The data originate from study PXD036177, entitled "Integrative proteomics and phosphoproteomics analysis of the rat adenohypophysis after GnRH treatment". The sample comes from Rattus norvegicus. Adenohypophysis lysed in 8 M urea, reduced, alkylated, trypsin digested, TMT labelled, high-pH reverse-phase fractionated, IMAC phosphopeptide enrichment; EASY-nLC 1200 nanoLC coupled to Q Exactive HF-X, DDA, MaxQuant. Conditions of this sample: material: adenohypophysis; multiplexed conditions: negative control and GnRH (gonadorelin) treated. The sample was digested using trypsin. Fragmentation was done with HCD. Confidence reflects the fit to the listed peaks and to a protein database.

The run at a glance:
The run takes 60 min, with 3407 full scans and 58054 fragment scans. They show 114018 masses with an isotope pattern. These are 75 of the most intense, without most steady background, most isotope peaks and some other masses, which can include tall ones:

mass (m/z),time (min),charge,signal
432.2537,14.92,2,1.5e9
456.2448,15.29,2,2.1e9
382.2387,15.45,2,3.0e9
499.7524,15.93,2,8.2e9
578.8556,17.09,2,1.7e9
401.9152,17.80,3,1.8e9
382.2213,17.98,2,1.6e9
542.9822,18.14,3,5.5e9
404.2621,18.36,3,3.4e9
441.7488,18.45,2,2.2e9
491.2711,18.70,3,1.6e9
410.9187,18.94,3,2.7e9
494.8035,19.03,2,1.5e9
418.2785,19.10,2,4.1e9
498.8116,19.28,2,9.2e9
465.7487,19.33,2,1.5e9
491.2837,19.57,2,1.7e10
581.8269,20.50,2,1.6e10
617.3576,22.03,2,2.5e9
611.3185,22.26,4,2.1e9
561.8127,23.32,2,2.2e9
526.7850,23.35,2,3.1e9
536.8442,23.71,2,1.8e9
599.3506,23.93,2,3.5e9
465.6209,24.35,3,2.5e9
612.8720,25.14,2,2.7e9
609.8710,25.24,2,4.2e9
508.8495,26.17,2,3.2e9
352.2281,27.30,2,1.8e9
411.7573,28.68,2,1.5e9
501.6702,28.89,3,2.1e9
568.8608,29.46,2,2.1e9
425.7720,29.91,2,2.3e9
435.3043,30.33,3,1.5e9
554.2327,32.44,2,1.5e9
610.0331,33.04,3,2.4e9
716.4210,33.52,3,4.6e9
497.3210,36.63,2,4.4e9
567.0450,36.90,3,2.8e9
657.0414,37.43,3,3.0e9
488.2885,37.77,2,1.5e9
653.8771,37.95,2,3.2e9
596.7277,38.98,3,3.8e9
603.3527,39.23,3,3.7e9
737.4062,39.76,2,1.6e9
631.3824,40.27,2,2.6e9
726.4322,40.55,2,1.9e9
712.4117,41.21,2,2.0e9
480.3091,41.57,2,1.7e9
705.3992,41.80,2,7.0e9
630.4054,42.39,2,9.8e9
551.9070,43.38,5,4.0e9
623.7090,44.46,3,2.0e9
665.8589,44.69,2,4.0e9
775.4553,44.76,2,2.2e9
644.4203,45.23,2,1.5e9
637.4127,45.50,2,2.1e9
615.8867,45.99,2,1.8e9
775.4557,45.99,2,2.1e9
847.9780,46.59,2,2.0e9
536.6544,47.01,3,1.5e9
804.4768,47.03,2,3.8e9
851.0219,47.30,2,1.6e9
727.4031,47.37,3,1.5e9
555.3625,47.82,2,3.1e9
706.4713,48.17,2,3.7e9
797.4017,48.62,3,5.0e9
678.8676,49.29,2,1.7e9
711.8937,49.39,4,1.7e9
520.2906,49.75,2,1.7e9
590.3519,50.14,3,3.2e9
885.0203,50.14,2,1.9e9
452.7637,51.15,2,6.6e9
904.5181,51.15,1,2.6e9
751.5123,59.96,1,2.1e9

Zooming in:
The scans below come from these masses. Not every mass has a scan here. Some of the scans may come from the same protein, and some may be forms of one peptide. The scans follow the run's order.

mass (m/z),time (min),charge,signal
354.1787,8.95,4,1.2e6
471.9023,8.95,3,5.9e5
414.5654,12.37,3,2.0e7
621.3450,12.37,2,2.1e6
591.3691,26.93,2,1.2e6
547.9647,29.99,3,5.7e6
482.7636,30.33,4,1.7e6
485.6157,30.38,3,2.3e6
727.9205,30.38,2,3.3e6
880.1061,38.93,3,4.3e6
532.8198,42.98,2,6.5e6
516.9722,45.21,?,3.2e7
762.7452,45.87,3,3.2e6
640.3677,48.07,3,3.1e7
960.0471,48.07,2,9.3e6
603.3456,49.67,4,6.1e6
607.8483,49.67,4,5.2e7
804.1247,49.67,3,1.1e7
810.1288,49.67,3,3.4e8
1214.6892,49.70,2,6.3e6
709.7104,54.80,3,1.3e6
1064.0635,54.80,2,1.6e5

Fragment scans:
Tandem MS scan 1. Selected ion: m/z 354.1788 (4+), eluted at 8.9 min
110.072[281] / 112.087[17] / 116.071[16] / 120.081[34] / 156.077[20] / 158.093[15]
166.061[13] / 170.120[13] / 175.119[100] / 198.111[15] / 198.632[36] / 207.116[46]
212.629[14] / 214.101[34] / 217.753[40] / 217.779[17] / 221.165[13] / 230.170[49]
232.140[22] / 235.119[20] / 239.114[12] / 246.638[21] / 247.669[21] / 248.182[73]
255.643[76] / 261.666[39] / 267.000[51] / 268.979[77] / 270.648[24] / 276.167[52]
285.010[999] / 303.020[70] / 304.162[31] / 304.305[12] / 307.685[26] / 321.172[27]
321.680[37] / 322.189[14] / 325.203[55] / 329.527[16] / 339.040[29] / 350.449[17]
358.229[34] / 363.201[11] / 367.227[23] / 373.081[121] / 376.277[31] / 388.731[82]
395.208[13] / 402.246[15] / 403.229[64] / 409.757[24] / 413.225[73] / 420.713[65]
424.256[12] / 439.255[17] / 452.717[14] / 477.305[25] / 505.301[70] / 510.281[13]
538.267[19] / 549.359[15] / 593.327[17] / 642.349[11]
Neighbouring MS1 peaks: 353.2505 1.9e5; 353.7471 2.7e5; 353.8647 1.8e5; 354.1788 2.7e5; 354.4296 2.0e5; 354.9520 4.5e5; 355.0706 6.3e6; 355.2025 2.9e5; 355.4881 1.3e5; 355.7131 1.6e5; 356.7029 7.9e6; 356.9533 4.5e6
Annotated peaks: imm. H at 110.072; imm. R-NH3 at 112.087; imm. F at 120.081; y1-NH3 at 158.093; y1 at 175.119; y3-H2O²⁺ at 198.111; y3²⁺ at 207.116; intact tag at 230.170; y4-H2O²⁺ at 246.638; y4²⁺ at 255.643; y2 at 276.167; b4²⁺ at 321.680; b2 at 358.229; y3-H2O at 395.208; y3 at 413.225; b6²⁺ at 452.717; a3 at 477.305; b3 at 505.301; y4 at 510.281; b4 at 642.349
Best hit: [+229.1629]-AGFHM[+15.9949]DPHTR
Certainty: 99%
Protein: Low-density lipoprotein receptor (Ldlr, P35952)

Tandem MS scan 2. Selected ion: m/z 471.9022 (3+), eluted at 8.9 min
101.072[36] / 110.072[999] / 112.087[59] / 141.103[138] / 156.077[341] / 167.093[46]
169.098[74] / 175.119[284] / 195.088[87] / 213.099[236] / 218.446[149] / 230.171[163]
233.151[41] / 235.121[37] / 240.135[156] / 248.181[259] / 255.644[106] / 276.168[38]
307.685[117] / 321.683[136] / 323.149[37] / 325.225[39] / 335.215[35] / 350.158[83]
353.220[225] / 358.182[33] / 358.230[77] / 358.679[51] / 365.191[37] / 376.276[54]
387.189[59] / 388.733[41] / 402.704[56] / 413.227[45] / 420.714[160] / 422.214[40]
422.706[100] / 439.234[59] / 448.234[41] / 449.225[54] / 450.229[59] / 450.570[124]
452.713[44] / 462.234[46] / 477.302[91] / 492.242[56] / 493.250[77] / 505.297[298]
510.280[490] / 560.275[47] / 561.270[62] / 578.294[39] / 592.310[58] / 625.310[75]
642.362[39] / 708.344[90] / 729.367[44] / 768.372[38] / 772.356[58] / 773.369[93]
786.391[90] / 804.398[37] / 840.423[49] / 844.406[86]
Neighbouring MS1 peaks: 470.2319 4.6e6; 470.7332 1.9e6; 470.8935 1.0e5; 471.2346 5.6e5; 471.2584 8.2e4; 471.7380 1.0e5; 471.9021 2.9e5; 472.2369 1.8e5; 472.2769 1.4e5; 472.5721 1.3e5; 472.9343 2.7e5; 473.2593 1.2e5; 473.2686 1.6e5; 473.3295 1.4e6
The same neutral mass as scan 1, in a different charge state and at about the same time. Recurring here: that scan's b4, b4²⁺, b6²⁺, y1, y2, y3, y4 and y4²⁺.
Annotated peaks: imm. H at 110.072; imm. R-NH3 at 112.087; y1 at 175.119; intact tag at 230.171; int(PH) at 235.121; y4²⁺ at 255.644; y2 at 276.168; b4²⁺ at 321.683; b2 at 358.230; y3 at 413.227; parent-CH4SO³⁺ at 450.570; b6²⁺ at 452.713; a3 at 477.302; b7-H2O²⁺ at 492.242; y4-NH3 at 493.250; b3 at 505.297; y4 at 510.280; y5 at 625.310; b4 at 642.362; y6-CH4SO at 708.344; b6-CH4SO at 840.423
Best hit: [+229.1629]-AGFHM[+15.9949]DPHTR
Certainty: 99%
Protein: Low-density lipoprotein receptor (Ldlr, P35952)

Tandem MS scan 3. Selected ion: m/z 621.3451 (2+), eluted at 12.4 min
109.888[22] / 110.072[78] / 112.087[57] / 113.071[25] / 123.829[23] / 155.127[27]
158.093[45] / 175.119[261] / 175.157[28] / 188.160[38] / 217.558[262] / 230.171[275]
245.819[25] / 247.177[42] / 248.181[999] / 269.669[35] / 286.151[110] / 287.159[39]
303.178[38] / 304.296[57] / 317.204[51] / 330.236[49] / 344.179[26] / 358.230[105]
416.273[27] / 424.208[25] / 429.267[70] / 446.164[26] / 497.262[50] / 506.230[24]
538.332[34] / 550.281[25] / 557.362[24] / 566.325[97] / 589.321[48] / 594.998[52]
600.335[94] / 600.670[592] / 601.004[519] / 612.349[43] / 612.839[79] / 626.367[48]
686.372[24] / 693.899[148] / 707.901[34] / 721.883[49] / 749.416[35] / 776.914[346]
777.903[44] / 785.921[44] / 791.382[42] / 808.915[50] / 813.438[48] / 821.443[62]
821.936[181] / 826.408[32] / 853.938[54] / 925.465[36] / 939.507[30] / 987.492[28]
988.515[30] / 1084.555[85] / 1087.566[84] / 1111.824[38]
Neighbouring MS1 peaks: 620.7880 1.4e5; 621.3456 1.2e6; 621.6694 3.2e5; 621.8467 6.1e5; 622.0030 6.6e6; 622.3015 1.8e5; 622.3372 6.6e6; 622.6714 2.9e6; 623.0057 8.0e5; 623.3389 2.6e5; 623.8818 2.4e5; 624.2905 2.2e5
Annotated peaks: imm. H at 110.072; imm. R-NH3 at 112.087; y1-NH3 at 158.093; y1 at 175.119; intact tag at 230.171; y2-NH3 at 286.151; y2 at 303.178; b1 at 317.204; b2 at 416.273; y4 at 497.262; parent-H2O²⁺ at 612.349; parent-NH3²⁺ at 612.839; y7 at 826.408; b7 at 939.507
Best hit: [+229.1629]-SVLSEGHQR
Certainty: 90%
Protein: Probable cytosolic iron-sulfur protein assembly protein CIAO1 (Ciao1, Q5M7T1)

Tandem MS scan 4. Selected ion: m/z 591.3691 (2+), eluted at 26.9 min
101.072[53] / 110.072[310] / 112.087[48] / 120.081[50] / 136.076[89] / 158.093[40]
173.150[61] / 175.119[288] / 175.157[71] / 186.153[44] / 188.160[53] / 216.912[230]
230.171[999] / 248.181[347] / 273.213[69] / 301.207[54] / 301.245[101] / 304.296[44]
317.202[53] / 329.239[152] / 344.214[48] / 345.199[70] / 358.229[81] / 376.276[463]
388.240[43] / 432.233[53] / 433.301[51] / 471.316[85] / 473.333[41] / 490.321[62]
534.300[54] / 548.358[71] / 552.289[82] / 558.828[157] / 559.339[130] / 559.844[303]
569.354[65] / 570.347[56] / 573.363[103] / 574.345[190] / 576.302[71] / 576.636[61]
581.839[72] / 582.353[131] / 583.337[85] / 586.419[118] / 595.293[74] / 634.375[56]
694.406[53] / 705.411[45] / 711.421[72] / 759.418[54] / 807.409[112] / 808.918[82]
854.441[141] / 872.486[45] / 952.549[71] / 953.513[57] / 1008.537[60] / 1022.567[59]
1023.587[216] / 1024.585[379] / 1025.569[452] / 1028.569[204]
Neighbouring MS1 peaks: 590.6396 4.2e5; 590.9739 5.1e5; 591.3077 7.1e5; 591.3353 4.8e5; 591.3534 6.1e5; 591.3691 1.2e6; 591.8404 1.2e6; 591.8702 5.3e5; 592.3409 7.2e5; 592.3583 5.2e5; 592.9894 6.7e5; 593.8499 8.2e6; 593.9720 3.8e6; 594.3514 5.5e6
Annotated peaks: imm. Y at 136.076; intact tag at 230.171; b2 at 358.229; y1 at 376.276; b3 at 471.316; y3 at 548.358; parent-H2O²⁺ at 582.353; b4 at 634.375; y4-NH3 at 694.406; b5 at 705.411; y4 at 711.421
Best hit: [+229.1629]-GALYATK[+229.1629]
Certainty: 90%
Protein: Tetratricopeptide repeat domain 14 (Predicted), isoform CRA_c (Ttc14, A6IHS1)

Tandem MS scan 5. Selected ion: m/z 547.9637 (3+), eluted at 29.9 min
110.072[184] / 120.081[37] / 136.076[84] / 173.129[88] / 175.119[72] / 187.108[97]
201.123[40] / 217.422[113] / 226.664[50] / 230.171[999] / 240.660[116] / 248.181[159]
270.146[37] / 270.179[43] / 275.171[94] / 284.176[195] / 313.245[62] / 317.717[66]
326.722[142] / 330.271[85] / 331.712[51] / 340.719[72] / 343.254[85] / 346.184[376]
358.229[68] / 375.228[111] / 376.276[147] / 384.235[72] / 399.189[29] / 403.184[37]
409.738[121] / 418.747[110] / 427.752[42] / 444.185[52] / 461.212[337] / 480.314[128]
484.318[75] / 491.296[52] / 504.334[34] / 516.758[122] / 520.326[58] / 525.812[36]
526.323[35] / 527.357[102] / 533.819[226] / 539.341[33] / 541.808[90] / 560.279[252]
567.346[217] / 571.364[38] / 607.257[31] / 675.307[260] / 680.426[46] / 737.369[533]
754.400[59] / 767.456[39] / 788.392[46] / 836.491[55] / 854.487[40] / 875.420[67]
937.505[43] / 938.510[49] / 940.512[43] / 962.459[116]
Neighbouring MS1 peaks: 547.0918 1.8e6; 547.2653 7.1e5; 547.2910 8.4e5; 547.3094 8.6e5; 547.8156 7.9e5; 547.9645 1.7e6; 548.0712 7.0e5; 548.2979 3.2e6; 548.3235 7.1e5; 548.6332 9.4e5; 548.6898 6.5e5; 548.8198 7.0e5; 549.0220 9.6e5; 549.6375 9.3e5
Annotated peaks: imm. H at 110.072; int(SI-CO) at 173.129; y1 at 175.119; int(SI) at 201.123; intact tag at 230.171; b2²⁺ at 240.660; b3-H2O²⁺ at 275.171; b3²⁺ at 284.176; b4-H2O²⁺ at 331.712; b4²⁺ at 340.719; b1 at 343.254; y4 at 346.184; b5-H2O²⁺ at 375.228; b5²⁺ at 384.235; int(SSID) at 403.184; b6-H2O²⁺ at 418.747; b6²⁺ at 427.752; y5-NH3 at 444.185; y5 at 461.212; b2 at 480.314; b8²⁺ at 541.808; y6 at 560.279; b3 at 567.346; y7 at 675.307; b4 at 680.426; b5 at 767.456; y8 at 788.392; b6-H2O at 836.491; b6 at 854.487; y9 at 875.420; y10 at 962.459
Best hit: [+229.1629]-LHSISSIDVN[+0.9840]GGGR
Certainty: 99%
Protein: Low-density lipoprotein receptor (Ldlr, P35952)

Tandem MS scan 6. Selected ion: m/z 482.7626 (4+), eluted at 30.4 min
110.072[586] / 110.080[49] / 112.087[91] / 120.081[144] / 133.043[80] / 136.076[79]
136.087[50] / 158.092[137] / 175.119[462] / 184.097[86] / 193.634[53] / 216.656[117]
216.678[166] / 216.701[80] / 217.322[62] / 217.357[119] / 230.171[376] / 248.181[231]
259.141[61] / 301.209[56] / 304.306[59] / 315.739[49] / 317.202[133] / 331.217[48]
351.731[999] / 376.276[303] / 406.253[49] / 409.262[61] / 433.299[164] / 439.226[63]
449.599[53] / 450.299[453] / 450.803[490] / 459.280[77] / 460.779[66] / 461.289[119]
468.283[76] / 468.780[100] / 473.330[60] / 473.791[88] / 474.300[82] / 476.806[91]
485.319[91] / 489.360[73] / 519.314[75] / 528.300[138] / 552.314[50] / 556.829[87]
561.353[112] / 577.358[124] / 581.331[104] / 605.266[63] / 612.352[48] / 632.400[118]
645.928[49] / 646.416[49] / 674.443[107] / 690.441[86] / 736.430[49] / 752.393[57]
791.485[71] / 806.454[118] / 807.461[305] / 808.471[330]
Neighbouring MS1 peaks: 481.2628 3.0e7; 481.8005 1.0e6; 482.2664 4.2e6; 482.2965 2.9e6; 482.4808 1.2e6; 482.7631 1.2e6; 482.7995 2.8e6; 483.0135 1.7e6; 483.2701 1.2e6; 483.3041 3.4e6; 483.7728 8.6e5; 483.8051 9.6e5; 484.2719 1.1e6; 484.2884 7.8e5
Annotated peaks: none
Best hit: unassigned

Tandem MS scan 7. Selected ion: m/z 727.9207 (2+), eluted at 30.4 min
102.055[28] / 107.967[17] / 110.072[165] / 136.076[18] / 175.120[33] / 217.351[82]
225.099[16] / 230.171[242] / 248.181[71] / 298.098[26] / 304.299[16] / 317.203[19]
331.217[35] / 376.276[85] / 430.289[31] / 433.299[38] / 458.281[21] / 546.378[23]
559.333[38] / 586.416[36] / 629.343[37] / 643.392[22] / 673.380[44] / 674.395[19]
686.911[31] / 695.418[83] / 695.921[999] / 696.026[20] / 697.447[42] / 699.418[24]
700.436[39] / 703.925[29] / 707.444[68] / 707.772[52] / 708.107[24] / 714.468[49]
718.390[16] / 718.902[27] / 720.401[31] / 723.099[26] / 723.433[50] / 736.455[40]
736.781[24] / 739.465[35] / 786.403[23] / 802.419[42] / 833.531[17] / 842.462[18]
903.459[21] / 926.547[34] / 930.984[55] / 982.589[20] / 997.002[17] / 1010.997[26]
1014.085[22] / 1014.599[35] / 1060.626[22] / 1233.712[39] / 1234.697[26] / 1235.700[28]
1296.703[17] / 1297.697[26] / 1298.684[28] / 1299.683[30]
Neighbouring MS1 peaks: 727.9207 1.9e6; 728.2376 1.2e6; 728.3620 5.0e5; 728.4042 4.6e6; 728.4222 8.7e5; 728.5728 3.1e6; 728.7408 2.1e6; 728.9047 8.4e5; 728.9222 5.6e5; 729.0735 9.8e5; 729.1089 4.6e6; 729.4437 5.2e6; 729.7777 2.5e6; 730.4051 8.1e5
Annotated peaks: intact tag at 230.171; b1 at 331.217; y1 at 376.276; y2 at 433.299; y3 at 546.378; parent-CH4SO²⁺ at 695.921; y6 at 833.531; y9-CH4SO at 1060.626
Best hit: [+229.1629]-TSGM[+15.9949]SSLLGK[+229.1629]
Certainty: 90%
Protein: Craniofacial development protein 1 (Cfdp1, Q75UQ2)

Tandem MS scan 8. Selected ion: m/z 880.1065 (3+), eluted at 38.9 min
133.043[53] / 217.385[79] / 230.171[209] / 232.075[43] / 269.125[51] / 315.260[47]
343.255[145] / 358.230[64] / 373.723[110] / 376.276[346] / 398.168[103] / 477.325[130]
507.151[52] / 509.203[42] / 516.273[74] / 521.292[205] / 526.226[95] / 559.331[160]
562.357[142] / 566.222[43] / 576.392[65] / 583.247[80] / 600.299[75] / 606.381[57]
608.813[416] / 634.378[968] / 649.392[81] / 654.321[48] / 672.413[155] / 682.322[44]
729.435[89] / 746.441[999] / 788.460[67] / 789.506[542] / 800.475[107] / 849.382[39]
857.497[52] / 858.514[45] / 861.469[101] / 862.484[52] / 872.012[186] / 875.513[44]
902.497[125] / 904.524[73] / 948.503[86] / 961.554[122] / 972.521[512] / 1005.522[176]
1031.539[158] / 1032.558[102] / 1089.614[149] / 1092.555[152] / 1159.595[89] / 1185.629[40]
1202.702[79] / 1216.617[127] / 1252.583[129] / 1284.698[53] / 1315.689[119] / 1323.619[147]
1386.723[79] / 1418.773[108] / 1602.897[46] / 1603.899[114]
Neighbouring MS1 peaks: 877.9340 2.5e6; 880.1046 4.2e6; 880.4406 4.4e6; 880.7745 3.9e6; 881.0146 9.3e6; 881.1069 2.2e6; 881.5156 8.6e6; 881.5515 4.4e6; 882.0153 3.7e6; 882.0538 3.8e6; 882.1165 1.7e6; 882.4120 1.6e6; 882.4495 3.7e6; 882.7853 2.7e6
Annotated peaks: imm. C(cam) at 133.043; intact tag at 230.171; int(AC[+57.0215]) at 232.075; int(PGN) at 269.125; b1 at 358.230; y4²⁺ at 373.723; y1 at 376.276; int(PGNE) at 398.168; b2 at 521.292; int(PGNEQ) at 526.226; y2 at 562.357; int(PGNEQG) at 583.247; a3 at 606.381; b3 at 634.378; y3 at 649.392; y4 at 746.441; y5 at 861.469; b6 at 902.497; y6 at 948.503; y7 at 1005.522; b7 at 1031.539; y8 at 1092.555; b8 at 1159.595; b9 at 1216.617; y9 at 1252.583; b10 at 1315.689; y10 at 1323.619; b11 at 1386.723
Best hit: [+229.1629]-QYLPGNEQGVAC[+57.0215]SGSDPSWK[+229.1629]
Certainty: 99%
Protein: Probable cytosolic iron-sulfur protein assembly protein CIAO1 (Ciao1, Q5M7T1)

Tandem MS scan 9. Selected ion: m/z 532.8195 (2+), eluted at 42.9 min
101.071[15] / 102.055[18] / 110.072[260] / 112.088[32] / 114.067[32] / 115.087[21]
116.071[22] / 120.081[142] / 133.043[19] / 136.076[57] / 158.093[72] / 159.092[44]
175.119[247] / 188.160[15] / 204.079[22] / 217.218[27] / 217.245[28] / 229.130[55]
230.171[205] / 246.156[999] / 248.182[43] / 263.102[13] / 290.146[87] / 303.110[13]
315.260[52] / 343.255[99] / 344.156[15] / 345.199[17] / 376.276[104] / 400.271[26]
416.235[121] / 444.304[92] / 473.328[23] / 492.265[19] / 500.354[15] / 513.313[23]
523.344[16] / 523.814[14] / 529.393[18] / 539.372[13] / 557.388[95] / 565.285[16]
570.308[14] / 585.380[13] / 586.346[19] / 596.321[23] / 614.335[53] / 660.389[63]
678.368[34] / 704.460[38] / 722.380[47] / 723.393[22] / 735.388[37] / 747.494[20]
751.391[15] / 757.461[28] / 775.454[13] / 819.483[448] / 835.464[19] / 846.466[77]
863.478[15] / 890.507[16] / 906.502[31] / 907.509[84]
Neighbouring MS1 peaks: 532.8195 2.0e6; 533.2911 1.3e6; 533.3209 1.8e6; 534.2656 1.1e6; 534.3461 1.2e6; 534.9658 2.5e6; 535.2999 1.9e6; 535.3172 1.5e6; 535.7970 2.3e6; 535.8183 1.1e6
Annotated peaks: imm. R-NH3 at 112.088; imm. F at 120.081; y1-NH3 at 158.093; y1 at 175.119; y2-NH3 at 229.130; intact tag at 230.171; y2 at 246.156; int(FD) at 263.102; a1 at 315.260; b1 at 343.255; y3-NH3 at 344.156; b2 at 444.304; parent-H2O²⁺ at 523.814; a3 at 529.393; b3-H2O at 539.372; b3 at 557.388; b4 at 704.460; y6 at 722.380; b5 at 819.483
Best hit: [+229.1629]-LTIFDAR
Certainty: 99%
Protein: phosphatidylinositol-3,5-bisphosphate 3-phosphatase (Mtmr1, A0A8I5Y1D5)
Likely co-fragmented peptide: [+229.1629]-ADPTHWC[+57.0215]LLVR, 3+, precursor 532.96. Ions: b2 at 416.235; y4 at 500.354; b4 at 614.335; y5 at 660.389; b5 at 751.391; y6 at 846.466

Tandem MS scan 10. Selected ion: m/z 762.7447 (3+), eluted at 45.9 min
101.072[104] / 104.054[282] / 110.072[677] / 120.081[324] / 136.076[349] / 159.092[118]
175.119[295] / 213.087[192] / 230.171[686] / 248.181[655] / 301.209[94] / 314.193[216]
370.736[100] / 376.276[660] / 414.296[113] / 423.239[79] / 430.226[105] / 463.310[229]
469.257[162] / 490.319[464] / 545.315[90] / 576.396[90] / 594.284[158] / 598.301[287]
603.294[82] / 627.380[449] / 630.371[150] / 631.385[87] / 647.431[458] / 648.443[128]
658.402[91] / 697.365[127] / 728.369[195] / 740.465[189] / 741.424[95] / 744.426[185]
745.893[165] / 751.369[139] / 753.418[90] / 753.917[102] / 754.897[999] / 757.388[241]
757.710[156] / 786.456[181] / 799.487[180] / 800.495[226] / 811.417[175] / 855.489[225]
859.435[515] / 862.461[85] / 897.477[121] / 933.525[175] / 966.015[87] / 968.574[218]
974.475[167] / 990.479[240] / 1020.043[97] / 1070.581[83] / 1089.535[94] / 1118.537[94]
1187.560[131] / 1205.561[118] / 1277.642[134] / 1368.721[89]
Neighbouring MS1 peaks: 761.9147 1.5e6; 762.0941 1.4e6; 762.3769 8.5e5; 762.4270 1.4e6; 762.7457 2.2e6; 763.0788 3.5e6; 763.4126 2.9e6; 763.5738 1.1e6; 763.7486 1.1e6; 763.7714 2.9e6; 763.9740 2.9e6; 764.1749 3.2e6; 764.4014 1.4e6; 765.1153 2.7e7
Annotated peaks: imm. Q at 101.072; imm. M at 104.054; imm. H at 110.072; intact tag at 230.171; b1 at 301.209; y3²⁺ at 314.193; y4²⁺ at 370.736; y1 at 376.276; b2 at 414.296; y2 at 490.319; y3 at 627.380; b4 at 630.371; y4 at 740.465; y5 at 855.489; b6 at 859.435; y6 at 968.574; b7 at 990.479; b8 at 1118.537; b9-H2O at 1187.560; b9 at 1205.561
Best hit: [+229.1629]-AITDNDMQSILDLHNK[+229.1629]
Certainty: 99%
Protein: Cysteine-rich secretory protein LCCL domain containing 1 (Crispld1, A0ABK0LM27)

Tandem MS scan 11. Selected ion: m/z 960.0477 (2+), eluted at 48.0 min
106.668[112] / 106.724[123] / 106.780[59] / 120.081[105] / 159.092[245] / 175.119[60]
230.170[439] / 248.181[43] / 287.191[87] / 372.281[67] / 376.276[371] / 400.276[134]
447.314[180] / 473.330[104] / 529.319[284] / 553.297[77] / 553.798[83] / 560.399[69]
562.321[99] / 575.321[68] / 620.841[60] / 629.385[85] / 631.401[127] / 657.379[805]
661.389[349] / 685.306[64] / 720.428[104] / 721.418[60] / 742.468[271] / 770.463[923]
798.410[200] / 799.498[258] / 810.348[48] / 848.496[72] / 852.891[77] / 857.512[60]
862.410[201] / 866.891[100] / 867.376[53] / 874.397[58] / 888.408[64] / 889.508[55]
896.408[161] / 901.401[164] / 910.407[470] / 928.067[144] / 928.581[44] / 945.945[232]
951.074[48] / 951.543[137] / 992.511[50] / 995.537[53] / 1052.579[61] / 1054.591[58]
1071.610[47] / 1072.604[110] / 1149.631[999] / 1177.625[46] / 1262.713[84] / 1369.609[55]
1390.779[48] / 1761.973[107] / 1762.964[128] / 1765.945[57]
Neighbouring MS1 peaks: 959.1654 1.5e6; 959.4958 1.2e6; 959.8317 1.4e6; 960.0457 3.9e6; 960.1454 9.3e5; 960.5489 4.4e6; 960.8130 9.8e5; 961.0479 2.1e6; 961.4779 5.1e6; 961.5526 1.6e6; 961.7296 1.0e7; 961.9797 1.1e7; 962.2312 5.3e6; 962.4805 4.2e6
Annotated peaks: imm. F at 120.081; intact tag at 230.170; b1 at 287.191; a2 at 372.281; y1 at 376.276; b2 at 400.276; y2 at 447.314; b3 at 529.319; y3 at 560.399; y8²⁺ at 575.321; a4 at 629.385; b4 at 657.379; y4 at 720.428; a5 at 742.468; b5 at 770.463; y5 at 848.496; parent-NH3²⁺ at 951.543; y7 at 1052.579; b8-NH3 at 1054.591; b8 at 1071.610; y8 at 1149.631; y9 at 1262.713; y10 at 1390.779
Best hit: [+229.1629]-GLEQIPGFQC[+57.0215]LAK[+229.1629]
Certainty: 99%
Protein: Serine hydrolase RBBP9 (Rbbp9, O88350)

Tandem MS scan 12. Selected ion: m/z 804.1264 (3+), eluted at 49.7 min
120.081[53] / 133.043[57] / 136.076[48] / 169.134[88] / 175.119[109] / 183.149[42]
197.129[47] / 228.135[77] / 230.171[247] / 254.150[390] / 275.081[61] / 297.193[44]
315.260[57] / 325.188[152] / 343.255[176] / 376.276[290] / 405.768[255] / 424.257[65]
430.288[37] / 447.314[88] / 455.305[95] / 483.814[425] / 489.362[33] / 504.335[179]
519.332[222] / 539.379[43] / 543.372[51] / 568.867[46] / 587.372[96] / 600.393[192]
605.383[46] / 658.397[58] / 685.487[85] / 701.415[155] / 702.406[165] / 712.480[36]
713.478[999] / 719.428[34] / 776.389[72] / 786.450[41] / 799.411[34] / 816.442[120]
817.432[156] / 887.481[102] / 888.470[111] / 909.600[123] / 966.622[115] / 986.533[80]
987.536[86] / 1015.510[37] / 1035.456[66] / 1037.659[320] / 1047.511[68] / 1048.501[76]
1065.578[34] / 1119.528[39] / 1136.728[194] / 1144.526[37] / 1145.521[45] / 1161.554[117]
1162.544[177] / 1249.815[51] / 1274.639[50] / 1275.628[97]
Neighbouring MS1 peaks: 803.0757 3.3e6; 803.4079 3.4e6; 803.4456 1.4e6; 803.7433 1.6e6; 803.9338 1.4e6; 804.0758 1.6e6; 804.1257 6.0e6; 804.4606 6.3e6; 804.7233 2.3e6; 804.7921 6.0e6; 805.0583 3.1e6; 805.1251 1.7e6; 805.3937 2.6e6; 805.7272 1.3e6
Annotated peaks: none
Best hit: not identified

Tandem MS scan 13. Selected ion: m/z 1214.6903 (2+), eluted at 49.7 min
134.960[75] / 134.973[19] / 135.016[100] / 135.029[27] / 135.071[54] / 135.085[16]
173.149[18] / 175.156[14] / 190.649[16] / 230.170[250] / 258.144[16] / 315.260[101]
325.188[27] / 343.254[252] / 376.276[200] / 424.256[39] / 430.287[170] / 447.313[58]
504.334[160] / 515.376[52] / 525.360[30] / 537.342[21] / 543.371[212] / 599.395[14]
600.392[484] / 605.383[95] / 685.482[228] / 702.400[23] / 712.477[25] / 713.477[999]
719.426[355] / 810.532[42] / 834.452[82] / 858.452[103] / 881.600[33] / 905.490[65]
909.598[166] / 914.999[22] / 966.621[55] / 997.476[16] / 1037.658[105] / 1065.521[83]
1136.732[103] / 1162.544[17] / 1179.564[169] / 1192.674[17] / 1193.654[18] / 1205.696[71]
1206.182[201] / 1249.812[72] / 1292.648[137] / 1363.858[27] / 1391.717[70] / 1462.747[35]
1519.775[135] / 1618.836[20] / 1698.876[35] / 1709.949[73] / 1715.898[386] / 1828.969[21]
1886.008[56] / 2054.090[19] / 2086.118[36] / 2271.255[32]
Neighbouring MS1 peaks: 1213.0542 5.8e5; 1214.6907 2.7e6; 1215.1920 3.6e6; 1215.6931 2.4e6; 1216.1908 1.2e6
Annotated peaks: intact tag at 230.170; int(SLG) at 258.144; a1 at 315.260; int(PVGA) at 325.188; b1 at 343.254; y1 at 376.276; int(PVGAV) at 424.256; b2 at 430.287; y2 at 447.313; y3 at 504.334; a3 at 515.376; b3-H2O at 525.360; int(PVGAVI) at 537.342; b3 at 543.371; b4 at 600.392; y4 at 605.383; a5 at 685.482; y5-NH3 at 702.400; b5 at 713.477; y5 at 719.426; b6 at 810.532; y6 at 834.452; y15²⁺ at 858.452; a7 at 881.600; y7 at 905.490; b7 at 909.598; y16²⁺ at 914.999; b8 at 966.621; b9 at 1037.658; y8 at 1065.521; b10 at 1136.732; y9-NH3 at 1162.544; y9 at 1179.564; parent-NH3²⁺ at 1206.182; b11 at 1249.812; y10 at 1292.648; b12 at 1363.858; y11 at 1391.717; y12 at 1462.747; y13 at 1519.775; y14 at 1618.836; y15-NH3 at 1698.876; b15 at 1709.949; y15 at 1715.898; y16 at 1828.969; y17 at 1886.008; y19 at 2086.118
Best hit: [+229.1629]-ISLGLPVGAVINC[+57.0215]ADNTGAK[+229.1629]
Certainty: 99%
Protein: Large ribosomal subunit protein uL14 (Rpl23, P62832)

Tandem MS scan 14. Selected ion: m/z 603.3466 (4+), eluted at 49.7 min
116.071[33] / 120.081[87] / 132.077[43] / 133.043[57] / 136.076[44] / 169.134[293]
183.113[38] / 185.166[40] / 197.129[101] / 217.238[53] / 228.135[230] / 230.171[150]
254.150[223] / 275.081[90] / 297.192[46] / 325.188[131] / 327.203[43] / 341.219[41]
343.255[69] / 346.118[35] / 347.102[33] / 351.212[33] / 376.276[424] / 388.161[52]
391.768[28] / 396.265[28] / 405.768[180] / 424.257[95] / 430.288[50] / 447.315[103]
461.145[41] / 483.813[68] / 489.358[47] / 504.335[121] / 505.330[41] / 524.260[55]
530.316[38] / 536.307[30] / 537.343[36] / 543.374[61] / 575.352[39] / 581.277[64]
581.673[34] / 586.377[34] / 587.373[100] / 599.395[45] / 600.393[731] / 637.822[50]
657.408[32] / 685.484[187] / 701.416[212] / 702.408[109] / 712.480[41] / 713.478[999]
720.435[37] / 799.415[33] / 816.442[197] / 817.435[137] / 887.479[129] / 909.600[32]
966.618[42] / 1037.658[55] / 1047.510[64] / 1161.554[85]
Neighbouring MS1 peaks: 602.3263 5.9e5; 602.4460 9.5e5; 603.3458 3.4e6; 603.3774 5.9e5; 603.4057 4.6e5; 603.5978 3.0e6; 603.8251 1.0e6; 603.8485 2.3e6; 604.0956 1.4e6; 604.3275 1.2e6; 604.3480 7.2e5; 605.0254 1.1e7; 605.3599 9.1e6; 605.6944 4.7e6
Against scan 13, this peptide measures about 18.01 Da lighter. Shared peaks include scan 13's b4, b5, b7, b8, b9, y1, y2 and y3. Moved by the same mass: scan 13's y4 to 587.373, y5 to 701.416, y6 to 816.442, y7 to 887.479, y8 to 1047.510.
Annotated peaks: imm. C(cam) at 133.043; int(PV-CO) at 169.134; int(PV) at 197.129; int(IN) at 228.135; intact tag at 230.171; int(PVG) at 254.150; int(NC[+57.0215]) at 275.081; int(PVGA) at 325.188; int(VIN) at 327.203; int(GAVI) at 341.219; b1 at 343.255; int(NC[+57.0215]A) at 346.118; int(C[+57.0215]AD) at 347.102; y5²⁺ at 351.212; y1 at 376.276; int(PVGAV) at 424.257; b2 at 430.288; y2 at 447.315; int(NC[+57.0215]AD) at 461.145; y3 at 504.335; y8²⁺ at 524.260; int(PVGAVI) at 537.343; b3 at 543.374; y9²⁺ at 581.277; y4 at 587.373; b4 at 600.393; y10²⁺ at 637.822; a5 at 685.484; y5 at 701.416; b5 at 713.478; y6-NH3 at 799.415; y6 at 816.442; y7 at 887.479; b7 at 909.600; b8 at 966.618; b9 at 1037.658; y8 at 1047.510; y9 at 1161.554
Best hit: [+229.1629]-ISLGLPVGAVINC[+57.0215]ADNT[-18.0106]GAK[+229.1629]
Certainty: 90%
Protein: Large ribosomal subunit protein uL14 (Rpl23, P62832)

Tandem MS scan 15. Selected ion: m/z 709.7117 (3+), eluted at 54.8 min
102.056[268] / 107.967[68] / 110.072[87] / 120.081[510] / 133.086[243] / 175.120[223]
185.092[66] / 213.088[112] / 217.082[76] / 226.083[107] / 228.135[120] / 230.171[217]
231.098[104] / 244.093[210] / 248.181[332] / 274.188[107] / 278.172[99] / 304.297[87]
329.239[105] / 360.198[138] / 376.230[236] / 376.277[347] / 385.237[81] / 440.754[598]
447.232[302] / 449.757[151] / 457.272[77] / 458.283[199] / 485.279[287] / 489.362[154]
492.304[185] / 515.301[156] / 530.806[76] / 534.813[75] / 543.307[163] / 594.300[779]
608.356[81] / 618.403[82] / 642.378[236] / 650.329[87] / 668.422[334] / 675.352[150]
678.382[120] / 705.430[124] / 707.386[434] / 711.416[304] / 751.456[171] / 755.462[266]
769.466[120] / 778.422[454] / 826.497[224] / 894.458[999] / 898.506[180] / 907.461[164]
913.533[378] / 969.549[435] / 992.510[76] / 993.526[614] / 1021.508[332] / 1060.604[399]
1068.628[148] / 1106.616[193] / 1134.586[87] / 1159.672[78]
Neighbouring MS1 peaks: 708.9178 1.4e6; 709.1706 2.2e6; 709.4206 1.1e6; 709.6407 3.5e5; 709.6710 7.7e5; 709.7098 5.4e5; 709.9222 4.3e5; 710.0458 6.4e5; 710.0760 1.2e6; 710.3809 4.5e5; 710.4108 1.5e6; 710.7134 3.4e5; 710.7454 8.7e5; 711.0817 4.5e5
Annotated peaks: imm. E at 102.056; imm. F at 120.081; y1 at 175.120; intact tag at 230.171; b1 at 329.239; y3 at 360.198; y4 at 447.232; b2 at 492.304; y5 at 594.300; b3 at 678.382; y6 at 707.386; y7 at 778.422; b5 at 894.458; y8 at 907.461; b6 at 993.526; y9 at 1021.508; b7 at 1106.616; y10 at 1134.586
Best hit: [+229.1629]-VYWTDVLNEAIFSANR
Certainty: 99%
Protein: Low-density lipoprotein receptor (Ldlr, P35952)

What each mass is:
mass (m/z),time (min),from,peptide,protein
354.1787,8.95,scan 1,[+229.1629]-AGFHM[+15.9949]DPHTR,Ldlr
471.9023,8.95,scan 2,[+229.1629]-AGFHM[+15.9949]DPHTR,Ldlr
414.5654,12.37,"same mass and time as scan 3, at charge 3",[+229.1629]-SVLSEGHQR,Ciao1
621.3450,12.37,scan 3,[+229.1629]-SVLSEGHQR,Ciao1
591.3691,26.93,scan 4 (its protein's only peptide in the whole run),[+229.1629]-GALYATK[+229.1629],Ttc14 (rests on one peptide)
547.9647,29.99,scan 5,[+229.1629]-LHSISSIDVN[+0.9840]GGGR,Ldlr
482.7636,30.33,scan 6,unknown,-
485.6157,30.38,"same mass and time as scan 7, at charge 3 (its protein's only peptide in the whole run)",[+229.1629]-TSGM[+15.9949]SSLLGK[+229.1629],Cfdp1 (rests on one peptide)
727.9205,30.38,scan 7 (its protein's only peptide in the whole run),[+229.1629]-TSGM[+15.9949]SSLLGK[+229.1629],Cfdp1 (rests on one peptide)
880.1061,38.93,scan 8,[+229.1629]-QYLPGNEQGVAC[+57.0215]SGSDPSWK[+229.1629],Ciao1
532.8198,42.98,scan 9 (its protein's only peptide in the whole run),[+229.1629]-LTIFDAR,Mtmr1 (rests on one peptide)
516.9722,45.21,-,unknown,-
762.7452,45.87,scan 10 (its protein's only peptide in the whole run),[+229.1629]-AITDNDMQSILDLHNK[+229.1629],Crispld1 (rests on one peptide)
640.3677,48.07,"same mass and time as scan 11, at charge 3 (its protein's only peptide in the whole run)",[+229.1629]-GLEQIPGFQC[+57.0215]LAK[+229.1629],Rbbp9 (rests on one peptide)
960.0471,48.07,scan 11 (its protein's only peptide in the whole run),[+229.1629]-GLEQIPGFQC[+57.0215]LAK[+229.1629],Rbbp9 (rests on one peptide)
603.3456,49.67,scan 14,[+229.1629]-ISLGLPVGAVINC[+57.0215]ADNT[-18.0106]GAK[+229.1629],Rpl23
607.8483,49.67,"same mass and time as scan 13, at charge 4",[+229.1629]-ISLGLPVGAVINC[+57.0215]ADNTGAK[+229.1629],Rpl23
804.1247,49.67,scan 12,unknown,-
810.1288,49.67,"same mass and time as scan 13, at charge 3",[+229.1629]-ISLGLPVGAVINC[+57.0215]ADNTGAK[+229.1629],Rpl23
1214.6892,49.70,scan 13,[+229.1629]-ISLGLPVGAVINC[+57.0215]ADNTGAK[+229.1629],Rpl23
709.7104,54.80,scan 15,[+229.1629]-VYWTDVLNEAIFSANR,Ldlr
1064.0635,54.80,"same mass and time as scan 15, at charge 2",[+229.1629]-VYWTDVLNEAIFSANR,Ldlr

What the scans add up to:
- Scans 1, 2, 5 and 15: 3 peptides of Low-density lipoprotein receptor (Ldlr, P35952). These scans cover residues 382-391, 582-595 and 618-633 of its 879 residues.
- Scans 3 and 8: 2 peptides of Probable cytosolic iron-sulfur protein assembly protein CIAO1 (Ciao1, Q5M7T1). These scans cover residues 54-62 and 223-242 of its 339 residues.